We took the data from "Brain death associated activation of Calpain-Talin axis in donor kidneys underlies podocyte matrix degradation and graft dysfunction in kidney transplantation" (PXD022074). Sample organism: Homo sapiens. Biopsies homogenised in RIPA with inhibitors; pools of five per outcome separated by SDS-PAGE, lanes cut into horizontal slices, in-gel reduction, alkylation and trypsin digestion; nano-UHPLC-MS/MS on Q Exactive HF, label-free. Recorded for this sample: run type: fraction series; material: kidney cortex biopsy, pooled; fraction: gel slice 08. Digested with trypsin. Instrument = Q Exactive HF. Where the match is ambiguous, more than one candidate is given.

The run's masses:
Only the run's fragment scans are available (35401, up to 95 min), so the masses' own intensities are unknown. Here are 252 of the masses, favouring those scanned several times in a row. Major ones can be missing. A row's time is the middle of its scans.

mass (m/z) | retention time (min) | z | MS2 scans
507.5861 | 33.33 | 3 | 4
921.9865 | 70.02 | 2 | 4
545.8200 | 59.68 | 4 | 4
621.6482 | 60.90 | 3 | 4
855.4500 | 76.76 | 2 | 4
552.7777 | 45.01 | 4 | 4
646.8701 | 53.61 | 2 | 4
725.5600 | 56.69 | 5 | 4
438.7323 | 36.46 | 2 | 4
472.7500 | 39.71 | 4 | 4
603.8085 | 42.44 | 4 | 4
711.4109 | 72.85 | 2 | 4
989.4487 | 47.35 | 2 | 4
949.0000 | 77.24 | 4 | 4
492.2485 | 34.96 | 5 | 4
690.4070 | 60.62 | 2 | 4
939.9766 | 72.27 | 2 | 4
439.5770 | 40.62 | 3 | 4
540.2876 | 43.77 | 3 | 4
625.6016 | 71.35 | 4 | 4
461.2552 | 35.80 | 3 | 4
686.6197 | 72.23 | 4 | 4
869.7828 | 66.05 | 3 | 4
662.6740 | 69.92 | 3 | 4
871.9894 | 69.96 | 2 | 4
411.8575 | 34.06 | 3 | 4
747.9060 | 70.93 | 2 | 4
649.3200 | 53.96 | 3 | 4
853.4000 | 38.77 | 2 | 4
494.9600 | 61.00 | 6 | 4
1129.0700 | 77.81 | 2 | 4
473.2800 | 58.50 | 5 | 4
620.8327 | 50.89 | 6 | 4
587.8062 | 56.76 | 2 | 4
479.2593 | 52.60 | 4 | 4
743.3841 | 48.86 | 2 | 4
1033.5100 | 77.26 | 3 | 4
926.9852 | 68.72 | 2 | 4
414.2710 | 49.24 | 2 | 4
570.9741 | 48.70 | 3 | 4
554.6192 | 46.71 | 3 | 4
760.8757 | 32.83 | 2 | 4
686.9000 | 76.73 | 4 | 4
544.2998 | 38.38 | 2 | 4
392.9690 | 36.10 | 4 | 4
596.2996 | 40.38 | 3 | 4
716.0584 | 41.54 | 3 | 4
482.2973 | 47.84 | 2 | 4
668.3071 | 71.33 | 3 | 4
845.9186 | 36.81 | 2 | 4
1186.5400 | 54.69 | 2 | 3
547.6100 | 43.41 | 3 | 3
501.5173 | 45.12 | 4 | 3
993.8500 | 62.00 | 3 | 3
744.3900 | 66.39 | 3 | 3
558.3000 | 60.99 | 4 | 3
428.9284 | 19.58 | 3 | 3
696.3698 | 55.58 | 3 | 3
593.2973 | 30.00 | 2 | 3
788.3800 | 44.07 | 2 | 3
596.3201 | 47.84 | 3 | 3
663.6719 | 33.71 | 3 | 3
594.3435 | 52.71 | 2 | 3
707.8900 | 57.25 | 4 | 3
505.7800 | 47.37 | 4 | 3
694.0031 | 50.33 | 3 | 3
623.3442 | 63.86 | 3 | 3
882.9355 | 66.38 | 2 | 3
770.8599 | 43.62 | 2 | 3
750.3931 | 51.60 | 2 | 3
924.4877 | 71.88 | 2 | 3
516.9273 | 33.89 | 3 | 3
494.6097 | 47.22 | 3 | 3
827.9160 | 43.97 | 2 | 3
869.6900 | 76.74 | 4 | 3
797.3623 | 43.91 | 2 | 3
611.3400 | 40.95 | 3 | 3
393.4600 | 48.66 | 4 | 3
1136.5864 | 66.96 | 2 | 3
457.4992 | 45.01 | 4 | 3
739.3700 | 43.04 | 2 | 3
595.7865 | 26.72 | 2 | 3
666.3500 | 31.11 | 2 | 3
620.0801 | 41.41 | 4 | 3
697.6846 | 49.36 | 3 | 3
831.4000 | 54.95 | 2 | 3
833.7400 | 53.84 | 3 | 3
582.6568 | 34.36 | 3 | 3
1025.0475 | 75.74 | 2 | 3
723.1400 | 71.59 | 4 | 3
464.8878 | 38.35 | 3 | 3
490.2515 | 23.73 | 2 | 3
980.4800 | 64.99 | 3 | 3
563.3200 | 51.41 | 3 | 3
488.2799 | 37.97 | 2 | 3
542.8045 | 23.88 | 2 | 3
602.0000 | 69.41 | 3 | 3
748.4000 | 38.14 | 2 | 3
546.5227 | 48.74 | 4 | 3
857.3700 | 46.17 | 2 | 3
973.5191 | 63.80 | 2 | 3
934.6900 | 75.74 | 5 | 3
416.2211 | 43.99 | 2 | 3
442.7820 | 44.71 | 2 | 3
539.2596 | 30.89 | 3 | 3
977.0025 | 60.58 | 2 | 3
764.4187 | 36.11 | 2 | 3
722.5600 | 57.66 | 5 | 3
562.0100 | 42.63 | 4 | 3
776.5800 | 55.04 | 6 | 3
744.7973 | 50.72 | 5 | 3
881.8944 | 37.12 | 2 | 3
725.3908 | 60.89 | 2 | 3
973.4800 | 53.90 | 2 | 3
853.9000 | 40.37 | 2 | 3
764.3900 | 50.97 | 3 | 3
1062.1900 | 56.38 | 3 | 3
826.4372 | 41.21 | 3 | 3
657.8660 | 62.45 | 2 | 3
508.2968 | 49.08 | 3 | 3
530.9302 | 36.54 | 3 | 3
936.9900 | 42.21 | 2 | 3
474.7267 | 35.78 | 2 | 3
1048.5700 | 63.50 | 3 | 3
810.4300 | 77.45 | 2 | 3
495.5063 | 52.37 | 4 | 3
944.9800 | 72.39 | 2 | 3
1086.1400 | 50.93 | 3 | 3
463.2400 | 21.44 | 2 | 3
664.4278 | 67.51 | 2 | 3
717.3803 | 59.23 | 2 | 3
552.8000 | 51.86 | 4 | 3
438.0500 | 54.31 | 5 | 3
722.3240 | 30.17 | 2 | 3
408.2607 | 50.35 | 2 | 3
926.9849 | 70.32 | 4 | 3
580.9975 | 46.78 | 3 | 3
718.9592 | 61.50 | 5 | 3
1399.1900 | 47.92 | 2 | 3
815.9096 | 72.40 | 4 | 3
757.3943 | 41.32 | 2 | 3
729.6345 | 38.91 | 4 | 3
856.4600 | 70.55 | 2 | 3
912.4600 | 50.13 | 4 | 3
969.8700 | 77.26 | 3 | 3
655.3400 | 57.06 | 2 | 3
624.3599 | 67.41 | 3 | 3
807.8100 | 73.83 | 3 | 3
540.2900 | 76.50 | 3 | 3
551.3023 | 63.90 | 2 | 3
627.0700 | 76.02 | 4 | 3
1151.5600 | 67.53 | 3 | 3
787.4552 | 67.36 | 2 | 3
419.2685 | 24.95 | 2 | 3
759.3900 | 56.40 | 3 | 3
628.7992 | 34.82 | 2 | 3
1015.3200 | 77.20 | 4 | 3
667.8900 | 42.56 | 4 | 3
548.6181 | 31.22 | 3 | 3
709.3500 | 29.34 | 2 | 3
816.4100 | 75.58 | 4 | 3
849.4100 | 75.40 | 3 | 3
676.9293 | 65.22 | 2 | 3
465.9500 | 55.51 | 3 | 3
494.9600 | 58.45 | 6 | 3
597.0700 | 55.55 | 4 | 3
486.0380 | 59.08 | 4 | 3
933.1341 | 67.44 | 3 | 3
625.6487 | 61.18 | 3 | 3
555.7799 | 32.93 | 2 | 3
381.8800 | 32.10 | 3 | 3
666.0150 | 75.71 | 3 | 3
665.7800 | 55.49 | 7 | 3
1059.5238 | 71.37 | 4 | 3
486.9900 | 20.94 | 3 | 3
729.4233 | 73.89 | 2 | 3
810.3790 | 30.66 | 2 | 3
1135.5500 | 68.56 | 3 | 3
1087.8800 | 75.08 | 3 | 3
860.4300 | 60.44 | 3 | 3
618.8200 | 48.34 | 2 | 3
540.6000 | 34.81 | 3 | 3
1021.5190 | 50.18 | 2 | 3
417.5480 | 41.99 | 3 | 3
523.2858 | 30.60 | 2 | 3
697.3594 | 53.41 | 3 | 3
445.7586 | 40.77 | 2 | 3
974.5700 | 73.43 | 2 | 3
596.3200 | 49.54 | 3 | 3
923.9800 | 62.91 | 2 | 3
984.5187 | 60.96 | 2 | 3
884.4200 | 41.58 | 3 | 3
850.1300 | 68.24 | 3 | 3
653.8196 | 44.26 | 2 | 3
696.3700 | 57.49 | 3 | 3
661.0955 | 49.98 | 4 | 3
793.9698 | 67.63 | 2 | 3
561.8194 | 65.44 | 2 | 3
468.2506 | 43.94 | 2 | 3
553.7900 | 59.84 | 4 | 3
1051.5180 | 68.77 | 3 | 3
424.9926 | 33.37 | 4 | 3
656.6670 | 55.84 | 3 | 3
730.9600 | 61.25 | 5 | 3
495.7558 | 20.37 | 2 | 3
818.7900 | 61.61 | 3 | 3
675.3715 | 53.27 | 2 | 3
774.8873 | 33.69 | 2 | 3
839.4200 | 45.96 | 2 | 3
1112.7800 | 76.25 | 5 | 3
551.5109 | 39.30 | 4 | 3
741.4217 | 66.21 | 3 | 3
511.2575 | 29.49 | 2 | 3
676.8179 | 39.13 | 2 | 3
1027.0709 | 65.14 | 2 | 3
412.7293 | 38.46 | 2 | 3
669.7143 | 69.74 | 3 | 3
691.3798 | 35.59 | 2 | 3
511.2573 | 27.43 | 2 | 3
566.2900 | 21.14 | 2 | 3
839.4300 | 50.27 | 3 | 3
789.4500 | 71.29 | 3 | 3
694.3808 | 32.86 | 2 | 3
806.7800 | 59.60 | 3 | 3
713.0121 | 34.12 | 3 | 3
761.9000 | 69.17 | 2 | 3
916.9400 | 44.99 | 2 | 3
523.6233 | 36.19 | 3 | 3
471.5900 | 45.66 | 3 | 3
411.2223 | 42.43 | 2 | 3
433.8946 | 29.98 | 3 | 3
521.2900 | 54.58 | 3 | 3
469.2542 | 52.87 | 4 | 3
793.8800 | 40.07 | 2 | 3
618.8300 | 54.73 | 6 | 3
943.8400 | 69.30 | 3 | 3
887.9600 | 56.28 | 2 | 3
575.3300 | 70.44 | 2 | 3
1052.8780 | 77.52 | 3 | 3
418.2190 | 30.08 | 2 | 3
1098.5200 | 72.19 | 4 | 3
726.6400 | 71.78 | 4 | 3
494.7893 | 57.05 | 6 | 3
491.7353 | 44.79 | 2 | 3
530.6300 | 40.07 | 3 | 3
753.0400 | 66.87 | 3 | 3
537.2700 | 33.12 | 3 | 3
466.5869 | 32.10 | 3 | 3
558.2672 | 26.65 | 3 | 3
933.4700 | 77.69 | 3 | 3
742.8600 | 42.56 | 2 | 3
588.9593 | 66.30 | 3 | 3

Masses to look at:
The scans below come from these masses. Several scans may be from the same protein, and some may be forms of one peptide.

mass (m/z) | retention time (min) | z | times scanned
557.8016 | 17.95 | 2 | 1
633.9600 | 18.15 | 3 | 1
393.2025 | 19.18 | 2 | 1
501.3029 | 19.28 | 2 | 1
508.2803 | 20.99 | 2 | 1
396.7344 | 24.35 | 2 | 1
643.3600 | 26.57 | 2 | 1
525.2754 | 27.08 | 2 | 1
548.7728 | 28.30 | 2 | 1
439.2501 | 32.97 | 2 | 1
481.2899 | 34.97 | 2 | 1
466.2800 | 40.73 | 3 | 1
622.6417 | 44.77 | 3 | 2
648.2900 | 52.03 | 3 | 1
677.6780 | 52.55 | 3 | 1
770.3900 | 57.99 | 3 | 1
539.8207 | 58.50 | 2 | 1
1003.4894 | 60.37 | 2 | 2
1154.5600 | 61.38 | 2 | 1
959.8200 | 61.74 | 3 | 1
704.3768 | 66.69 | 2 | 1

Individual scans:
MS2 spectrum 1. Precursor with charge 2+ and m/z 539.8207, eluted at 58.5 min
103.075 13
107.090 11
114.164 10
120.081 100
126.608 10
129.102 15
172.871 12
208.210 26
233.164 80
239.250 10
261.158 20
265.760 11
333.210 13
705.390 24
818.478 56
Possible identities:
  FLLMLQSVK	80%
  none of these	20%
Marked peaks: 120.081 Imm-F | 129.102 y1-18 | 233.164 a2 | 261.158 b2 | 333.210 y3 | 705.390 y6 | 818.478 y7

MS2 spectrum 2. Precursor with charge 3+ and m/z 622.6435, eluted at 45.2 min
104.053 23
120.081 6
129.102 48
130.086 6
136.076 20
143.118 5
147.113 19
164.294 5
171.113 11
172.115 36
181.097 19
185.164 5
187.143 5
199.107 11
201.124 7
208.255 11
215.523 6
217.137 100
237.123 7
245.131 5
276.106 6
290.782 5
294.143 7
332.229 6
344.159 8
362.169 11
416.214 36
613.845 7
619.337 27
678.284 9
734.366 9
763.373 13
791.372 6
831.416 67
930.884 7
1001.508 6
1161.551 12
Possible identities:
  MLPTYVC(cam)GLPDGTEKGK	99%
Marked peaks: 104.053 Imm-M | 129.102 y1-18 | 130.086 y1-17 | 136.076 Imm-Y | 143.118 int. GL-28 | 147.113 y1 | 171.113 int. GL | 181.097 int. PT-18 | 199.107 int. PT | 217.137 a2 | 245.131 b2 | 332.229 y3 | 344.159 int. PTY-18 | 362.169 int. PTY | 416.214 y8(2+) | 619.337 y6 | 734.366 y7 | 831.416 y8 | 1001.508 y10 | 1161.551 y11

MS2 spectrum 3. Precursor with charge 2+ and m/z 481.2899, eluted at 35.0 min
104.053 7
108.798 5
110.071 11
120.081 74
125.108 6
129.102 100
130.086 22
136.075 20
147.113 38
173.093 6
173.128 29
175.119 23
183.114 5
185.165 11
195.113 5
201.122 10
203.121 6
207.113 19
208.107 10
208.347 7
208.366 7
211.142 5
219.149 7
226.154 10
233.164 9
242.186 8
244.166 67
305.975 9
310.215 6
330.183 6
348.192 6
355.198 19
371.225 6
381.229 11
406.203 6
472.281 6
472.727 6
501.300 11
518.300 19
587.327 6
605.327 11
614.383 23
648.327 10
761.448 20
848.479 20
Possible identities:
  LSFLKEPK	99%
Marked peaks: 120.081 Imm-F | 129.102 y1-18 | 130.086 y1-17 | 147.113 y1 | 173.128 a2 | 183.114 b2-18 | 201.122 b2 | 226.154 y2-18 | 242.186 int. LK | 244.166 y2 | 330.183 b3-18 | 348.192 b3 | 355.198 y3-18 | 371.225 int. LKE | 381.229 y6(2+) | 472.281 prec-18(2+) | 501.300 y4 | 614.383 y5 | 761.448 y6 | 848.479 y7

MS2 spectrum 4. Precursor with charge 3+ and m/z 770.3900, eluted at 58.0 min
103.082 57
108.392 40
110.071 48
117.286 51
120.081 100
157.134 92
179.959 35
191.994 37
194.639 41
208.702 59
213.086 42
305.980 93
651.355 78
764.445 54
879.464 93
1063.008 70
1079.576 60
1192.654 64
Possible identities:
  AIPDGSENGEFLSLDLGGSKFR	90%
Marked peaks: 120.081 Imm-F | 157.134 a2 | 213.086 int. PD | 651.355 y6 | 764.445 y7 | 879.464 y8 | 1063.008 y20(2+) | 1079.576 y10 | 1192.654 y11

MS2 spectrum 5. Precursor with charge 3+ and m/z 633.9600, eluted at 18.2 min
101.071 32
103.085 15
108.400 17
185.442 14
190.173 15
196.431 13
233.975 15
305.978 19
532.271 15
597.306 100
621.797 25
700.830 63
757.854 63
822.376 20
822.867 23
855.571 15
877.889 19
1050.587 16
Possible identities:
  GAQENGTGQATSRN(deam)GHSAR	55%
  none of these	45%
Marked peaks: 101.071 a2 | 621.797 y12(2+) | 700.830 y14(2+) | 757.854 y15(2+) | 822.376 y16(2+) | 877.889 y17-17(2+)

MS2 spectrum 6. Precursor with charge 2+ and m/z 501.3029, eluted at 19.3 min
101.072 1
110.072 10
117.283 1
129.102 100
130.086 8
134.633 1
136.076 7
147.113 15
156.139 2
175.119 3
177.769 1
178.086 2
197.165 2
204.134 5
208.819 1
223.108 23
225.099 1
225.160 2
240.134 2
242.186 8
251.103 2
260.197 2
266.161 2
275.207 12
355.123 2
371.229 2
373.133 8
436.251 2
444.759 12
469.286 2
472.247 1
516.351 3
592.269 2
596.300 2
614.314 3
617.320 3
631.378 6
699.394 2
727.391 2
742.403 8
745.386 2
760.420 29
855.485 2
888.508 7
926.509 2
Possible identities:
  LKEDQIKK	99%
Marked peaks: 101.072 Imm-Q | 129.102 y1-18 | 130.086 y1-17 | 147.113 y1 | 225.160 b2-17 | 242.186 b2 | 275.207 y2 | 355.123 int. EDQ-18 | 371.229 b3 | 373.133 int. EDQ | 436.251 y7-17(2+) | 444.759 y7(2+) | 516.351 y4 | 596.300 b5-18 | 614.314 b5 | 631.378 y5 | 727.391 b6 | 742.403 y6-18 | 760.420 y6 | 855.485 b7 | 888.508 y7

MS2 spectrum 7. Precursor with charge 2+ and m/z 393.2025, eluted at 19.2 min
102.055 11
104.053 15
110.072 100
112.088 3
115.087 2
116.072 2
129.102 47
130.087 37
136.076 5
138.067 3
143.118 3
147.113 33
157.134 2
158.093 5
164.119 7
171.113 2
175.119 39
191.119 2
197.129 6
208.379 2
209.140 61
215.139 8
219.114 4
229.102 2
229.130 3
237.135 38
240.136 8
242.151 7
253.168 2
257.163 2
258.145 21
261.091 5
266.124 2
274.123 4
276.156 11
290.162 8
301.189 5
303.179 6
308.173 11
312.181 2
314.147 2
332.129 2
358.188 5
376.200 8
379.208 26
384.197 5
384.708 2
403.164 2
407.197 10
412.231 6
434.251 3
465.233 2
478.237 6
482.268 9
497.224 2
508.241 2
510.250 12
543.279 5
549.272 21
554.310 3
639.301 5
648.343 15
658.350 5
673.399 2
Possible identities:
  HVAAMEK	99%
Marked peaks: 102.055 Imm-E | 104.053 Imm-M | 110.072 Imm-H | 129.102 y1-18 | 130.087 y1-17 | 143.118 int. VA-28 | 147.113 y1 | 171.113 int. VA | 209.140 a2 | 237.135 b2 | 242.151 int. VAA | 258.145 y2-18 | 261.091 int. ME | 274.123 int. AAM | 276.156 y2 | 290.162 b3-18 | 308.173 b3 | 332.129 int. AME | 379.208 b4 | 384.197 prec-18(2+) | 403.164 int. AAME | 407.197 y3 | 478.237 y4 | 510.250 b5 | 549.272 y5 | 648.343 y6

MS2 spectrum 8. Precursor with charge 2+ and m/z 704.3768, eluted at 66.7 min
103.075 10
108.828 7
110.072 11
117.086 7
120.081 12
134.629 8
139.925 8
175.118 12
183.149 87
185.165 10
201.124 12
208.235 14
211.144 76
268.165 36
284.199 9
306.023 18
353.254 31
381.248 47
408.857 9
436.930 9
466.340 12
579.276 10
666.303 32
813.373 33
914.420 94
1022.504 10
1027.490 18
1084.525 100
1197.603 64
Possible identities:
  LPLGLTFSFPC(cam)R	99%
Marked peaks: 120.081 Imm-F | 175.118 y1 | 183.149 a2 | 211.144 b2 | 268.165 int. PLG | 284.199 int. LGL | 353.254 a4 | 381.248 b4 | 579.276 y4 | 666.303 y5 | 813.373 y6 | 914.420 y7 | 1027.490 y8 | 1084.525 y9 | 1197.603 y10

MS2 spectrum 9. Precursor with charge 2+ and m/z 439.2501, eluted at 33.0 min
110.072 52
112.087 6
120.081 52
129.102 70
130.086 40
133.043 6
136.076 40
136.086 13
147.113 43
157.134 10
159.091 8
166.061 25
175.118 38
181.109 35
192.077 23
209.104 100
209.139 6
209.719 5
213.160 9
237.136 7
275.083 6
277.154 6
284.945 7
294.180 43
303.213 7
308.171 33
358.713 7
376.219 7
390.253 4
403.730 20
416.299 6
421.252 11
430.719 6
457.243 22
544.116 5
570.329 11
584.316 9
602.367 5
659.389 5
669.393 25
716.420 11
Possible identities:
  AHVLYFK	99%
Marked peaks: 110.072 Imm-H | 120.081 Imm-F | 129.102 y1-18 | 130.086 y1-17 | 136.076 Imm-Y | 147.113 y1 | 181.109 a2 | 209.104 b2 | 209.139 int. HV-28 | 213.160 int. VL | 237.136 int. HV | 277.154 y2-17 | 294.180 y2 | 308.171 b3 | 376.219 int. VLY | 403.730 y6(2+) | 421.252 b4 | 457.243 y3 | 570.329 y4 | 584.316 b5 | 669.393 y5

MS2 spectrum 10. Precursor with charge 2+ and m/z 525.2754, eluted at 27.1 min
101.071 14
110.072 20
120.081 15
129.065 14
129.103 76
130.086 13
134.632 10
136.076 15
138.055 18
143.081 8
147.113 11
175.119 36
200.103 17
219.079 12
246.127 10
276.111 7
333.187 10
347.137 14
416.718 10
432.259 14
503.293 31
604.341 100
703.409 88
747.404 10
Possible identities:
  GAAM(ox)VTAVASR	99%
Marked peaks: 101.071 a2 | 129.065 b2 | 143.081 int. AA | 175.119 y1 | 200.103 b3 | 219.079 int. AM(ox) | 333.187 y3 | 347.137 b4 | 416.718 y8-18(2+) | 432.259 y4 | 503.293 y5 | 604.341 y6 | 703.409 y7

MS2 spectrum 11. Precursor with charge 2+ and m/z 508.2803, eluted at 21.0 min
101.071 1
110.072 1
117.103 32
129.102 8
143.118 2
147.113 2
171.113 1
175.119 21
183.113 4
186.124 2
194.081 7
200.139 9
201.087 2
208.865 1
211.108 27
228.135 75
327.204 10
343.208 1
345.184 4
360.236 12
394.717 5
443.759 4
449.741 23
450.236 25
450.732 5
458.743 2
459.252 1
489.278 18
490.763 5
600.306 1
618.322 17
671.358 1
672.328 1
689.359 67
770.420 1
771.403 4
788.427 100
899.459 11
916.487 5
Possible identities:
  VQVAEEGKR	99%
Marked peaks: 101.071 Imm-Q | 143.118 int. VA-28 | 171.113 int. VA | 175.119 y1 | 186.124 int. GK | 200.139 a2 | 201.087 int. AE | 211.108 b2-17 | 228.135 b2 | 327.204 b3 | 343.208 y3-17 | 345.184 y6(2+) | 360.236 y3 | 394.717 y7(2+) | 449.741 y8-18(2+) | 450.236 y8-17(2+) | 458.743 y8(2+) | 489.278 y4 | 600.306 y5-18 | 618.322 y5 | 672.328 y6-17 | 689.359 y6 | 770.420 y7-18 | 771.403 y7-17 | 788.427 y7 | 899.459 y8-17 | 916.487 y8

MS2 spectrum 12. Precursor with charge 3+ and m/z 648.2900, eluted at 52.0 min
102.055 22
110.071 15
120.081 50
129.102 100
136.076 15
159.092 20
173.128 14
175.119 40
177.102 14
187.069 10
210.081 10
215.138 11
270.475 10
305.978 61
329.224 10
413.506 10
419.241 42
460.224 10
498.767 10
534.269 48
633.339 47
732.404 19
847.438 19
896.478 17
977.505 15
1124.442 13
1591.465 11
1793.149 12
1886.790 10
Possible identities:
  GFKATDC(cam)EGEDVVDMLR picked at isotope +1	90%
Marked peaks: 102.055 Imm-E | 120.081 Imm-F | 175.119 y1 | 177.102 a2 | 187.069 int. EG | 419.241 y3 | 534.269 y4 | 633.339 y5 | 732.404 y6 | 847.438 y7

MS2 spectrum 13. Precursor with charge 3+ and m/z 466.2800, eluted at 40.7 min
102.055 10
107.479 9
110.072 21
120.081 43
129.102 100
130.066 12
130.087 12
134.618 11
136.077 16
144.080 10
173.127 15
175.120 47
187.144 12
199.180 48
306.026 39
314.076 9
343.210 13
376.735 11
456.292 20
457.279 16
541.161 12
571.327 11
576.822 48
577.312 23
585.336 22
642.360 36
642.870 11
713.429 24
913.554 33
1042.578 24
Possible identities:
  ILQETVKELAPR	90%
Marked peaks: 102.055 Imm-E | 175.120 y1 | 199.180 a2 | 343.210 y3 | 456.292 y4 | 457.279 y8(2+) | 576.822 y10-18(2+) | 577.312 y10-17(2+) | 585.336 y5 | 642.360 y11(2+) | 713.429 y6 | 913.554 y8 | 1042.578 y9

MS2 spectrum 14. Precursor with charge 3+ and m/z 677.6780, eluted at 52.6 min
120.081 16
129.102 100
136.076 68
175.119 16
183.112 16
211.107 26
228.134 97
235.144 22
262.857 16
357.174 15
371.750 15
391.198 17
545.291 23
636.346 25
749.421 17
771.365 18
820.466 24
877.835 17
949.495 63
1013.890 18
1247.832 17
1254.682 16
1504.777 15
Possible identities:
  LNYVEGDYKEALNIYAR	90%
Marked peaks: 136.076 Imm-Y | 175.119 y1 | 211.107 b2-17 | 228.134 b2 | 391.198 b3 | 636.346 y5 | 820.466 y7

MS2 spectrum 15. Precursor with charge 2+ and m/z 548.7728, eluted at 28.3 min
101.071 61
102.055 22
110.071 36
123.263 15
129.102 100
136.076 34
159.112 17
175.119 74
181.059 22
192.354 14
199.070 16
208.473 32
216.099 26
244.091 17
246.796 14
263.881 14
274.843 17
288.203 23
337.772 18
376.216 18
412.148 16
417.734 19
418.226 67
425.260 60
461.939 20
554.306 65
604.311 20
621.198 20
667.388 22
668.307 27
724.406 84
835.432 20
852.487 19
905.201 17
Possible identities:
  EDQGLEHLR	99%
Marked peaks: 101.071 Imm-Q | 102.055 a1 | 110.071 Imm-H | 175.119 y1 | 216.099 int. DQ-28 | 244.091 int. DQ | 288.203 y2 | 412.148 b4-18 | 417.734 y7-18(2+) | 418.226 y7-17(2+) | 425.260 y3 | 554.306 y4 | 667.388 y5 | 724.406 y6 | 835.432 y7-17

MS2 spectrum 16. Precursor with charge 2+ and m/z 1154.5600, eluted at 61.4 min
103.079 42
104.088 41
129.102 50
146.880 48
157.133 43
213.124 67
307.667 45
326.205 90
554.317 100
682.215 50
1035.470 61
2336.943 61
Possible identities:
  (ac)-LGILDFTEQDVASHQSYSQK	40%
  none of these	60%
Marked peaks: 129.102 y1-18 | 213.124 b2 | 326.205 b3 | 554.317 b5 | 1035.470 y9

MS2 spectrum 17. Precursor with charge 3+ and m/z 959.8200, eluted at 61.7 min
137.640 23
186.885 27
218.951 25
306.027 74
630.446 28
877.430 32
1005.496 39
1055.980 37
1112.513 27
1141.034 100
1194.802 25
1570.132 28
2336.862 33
Possible identities:
  ILQQLGLDSTC(cam)EDSIVVKEVC(cam)GAVSR picked at isotope +1	55%
  none of these	45%
Marked peaks: 877.430 y8 | 1005.496 y9 | 1055.980 y19(2+) | 1112.513 y20(2+) | 1141.034 y21(2+)

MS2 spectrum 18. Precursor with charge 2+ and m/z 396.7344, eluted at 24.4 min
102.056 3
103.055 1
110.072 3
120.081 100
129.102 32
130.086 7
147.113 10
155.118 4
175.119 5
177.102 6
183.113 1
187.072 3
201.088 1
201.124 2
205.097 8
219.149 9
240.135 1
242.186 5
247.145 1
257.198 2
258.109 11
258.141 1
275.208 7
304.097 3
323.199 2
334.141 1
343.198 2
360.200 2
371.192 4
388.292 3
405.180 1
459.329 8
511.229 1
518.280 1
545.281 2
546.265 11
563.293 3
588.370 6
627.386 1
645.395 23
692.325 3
Possible identities:
  FGEALKK	99%
Marked peaks: 102.056 Imm-E | 120.081 Imm-F | 129.102 y1-18 | 130.086 y1-17 | 147.113 y1 | 177.102 a2 | 187.072 int. GE | 201.088 int. EA | 205.097 b2 | 242.186 int. LK | 257.198 y2-18 | 258.109 int. GEA | 275.208 y2 | 323.199 y6(2+) | 334.141 b3 | 371.192 int. GEAL | 388.292 y3 | 405.180 b4 | 459.329 y4 | 588.370 y5 | 627.386 y6-18 | 645.395 y6

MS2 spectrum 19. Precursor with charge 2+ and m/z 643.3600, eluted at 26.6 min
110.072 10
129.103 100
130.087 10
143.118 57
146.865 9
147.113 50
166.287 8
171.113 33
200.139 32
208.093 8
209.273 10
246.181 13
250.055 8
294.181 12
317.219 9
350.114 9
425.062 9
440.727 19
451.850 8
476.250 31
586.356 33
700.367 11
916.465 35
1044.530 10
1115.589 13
Possible identities:
  GLAKDTNPTAAVK	99%
Marked peaks: 129.103 y1-18 | 130.087 y1-17 | 143.118 a2 | 147.113 y1 | 171.113 b2 | 200.139 int. AK | 246.181 y2 | 317.219 y3 | 440.727 b9-18(2+) | 476.250 b10-18(2+) | 586.356 y6 | 700.367 b7 | 916.465 y9

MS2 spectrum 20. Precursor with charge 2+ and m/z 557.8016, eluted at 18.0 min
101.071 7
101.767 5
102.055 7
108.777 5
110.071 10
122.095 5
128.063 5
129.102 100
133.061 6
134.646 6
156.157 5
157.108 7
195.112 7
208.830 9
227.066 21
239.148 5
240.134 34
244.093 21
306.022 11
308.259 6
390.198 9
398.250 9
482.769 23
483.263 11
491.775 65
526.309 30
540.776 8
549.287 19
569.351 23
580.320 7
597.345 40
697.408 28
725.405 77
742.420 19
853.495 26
Possible identities:
  RLQQAQKEN	99%
Marked peaks: 101.071 Imm-Q | 102.055 Imm-E | 133.061 y1 | 244.093 y2-18 | 390.198 y3 | 398.250 b3 | 482.769 b8-18(2+) | 483.263 b8-17(2+) | 491.775 b8(2+) | 526.309 b4 | 549.287 prec-17(2+) | 569.351 a5 | 580.320 b5-17 | 597.345 b5 | 697.408 a6 | 725.405 b6 | 853.495 b7

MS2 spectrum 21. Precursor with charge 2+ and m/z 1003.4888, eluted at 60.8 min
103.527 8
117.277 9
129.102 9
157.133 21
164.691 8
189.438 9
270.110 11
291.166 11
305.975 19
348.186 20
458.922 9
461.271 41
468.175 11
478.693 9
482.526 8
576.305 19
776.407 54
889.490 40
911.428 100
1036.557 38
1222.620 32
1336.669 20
Against scan 4, the neutral mass is about 303.19 Da lighter. Moved by the same mass, divided by the ion's charge: scan 4's y7 to 461.271 (y5 here), y10 to 776.407 (y8 here), y20(2+) to 911.428 (y18(2+) here).
Possible identities:
  AIPDGSENGEFLSLDLGGSK	99%
Marked peaks: 129.102 y1-18 | 157.133 a2 | 270.110 int. PDG | 291.166 y3 | 348.186 y4 | 461.271 y5 | 576.305 y6 | 776.407 y8 | 889.490 y9 | 911.428 y18(2+) | 1036.557 y10 | 1222.620 y12 | 1336.669 y13

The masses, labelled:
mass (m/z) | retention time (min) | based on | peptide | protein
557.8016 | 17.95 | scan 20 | RLQQAQKEN | HKDC1
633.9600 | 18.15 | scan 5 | GAQENGTGQATSRN(deam)GHSAR (uncertain) | CD34, if the peptide is right
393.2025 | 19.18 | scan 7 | HVAAMEK | HKDC1
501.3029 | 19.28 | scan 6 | LKEDQIKK | HKDC1
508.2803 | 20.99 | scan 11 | VQVAEEGKR | HKDC1
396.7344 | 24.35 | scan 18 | FGEALKK | NAA15
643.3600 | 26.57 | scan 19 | GLAKDTNPTAAVK | HKDC1
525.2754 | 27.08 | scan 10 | GAAM(ox)VTAVASR | HKDC1
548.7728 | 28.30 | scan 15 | EDQGLEHLR | HKDC1
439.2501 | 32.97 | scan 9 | AHVLYFK | TTC7B
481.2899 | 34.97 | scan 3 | LSFLKEPK | ANK3
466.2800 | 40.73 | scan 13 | ILQETVKELAPR | HKDC1
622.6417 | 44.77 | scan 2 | MLPTYVC(cam)GLPDGTEKGK | HKDC1
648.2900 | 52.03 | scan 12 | GFKATDC(cam)EGEDVVDMLR picked at isotope +1 | HKDC1
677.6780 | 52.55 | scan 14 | LNYVEGDYKEALNIYAR | TTC7B
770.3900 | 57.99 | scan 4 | AIPDGSENGEFLSLDLGGSKFR | HKDC1
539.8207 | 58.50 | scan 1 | FLLMLQSVK (uncertain) | NAA15 (or a close relative), if the peptide is right
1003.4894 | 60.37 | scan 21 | AIPDGSENGEFLSLDLGGSK | HKDC1
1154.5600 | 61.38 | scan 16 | (ac)-LGILDFTEQDVASHQSYSQK (only a guess) | CD34, if the peptide is right
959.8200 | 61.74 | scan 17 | ILQQLGLDSTC(cam)EDSIVVKEVC(cam)GAVSR picked at isotope +1 (uncertain) | HKDC1, if the peptide is right
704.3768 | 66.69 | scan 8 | LPLGLTFSFPC(cam)R | HKDC1

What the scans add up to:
- Scans 2, 4, 6, 7, 8, 10, 11, 12, 13, 15, 19, 20 and 21: 13 peptides of Hexokinase HKDC1 (HKDC1, Q2TB90). These scans cover residues 14-21, 50-62, 70-91, 95-103, 148-159, 338-344, 452-462, 511-527, 621-637, 846-854, 873-884 and 909-917 of its 917 residues. Scan 17 may belong here too.
- Scans 9 and 14: 2 peptides of Tetratricopeptide repeat protein 7B (TTC7B, Q86TV6). These scans cover residues 106-122 and 225-231 of its 843 residues.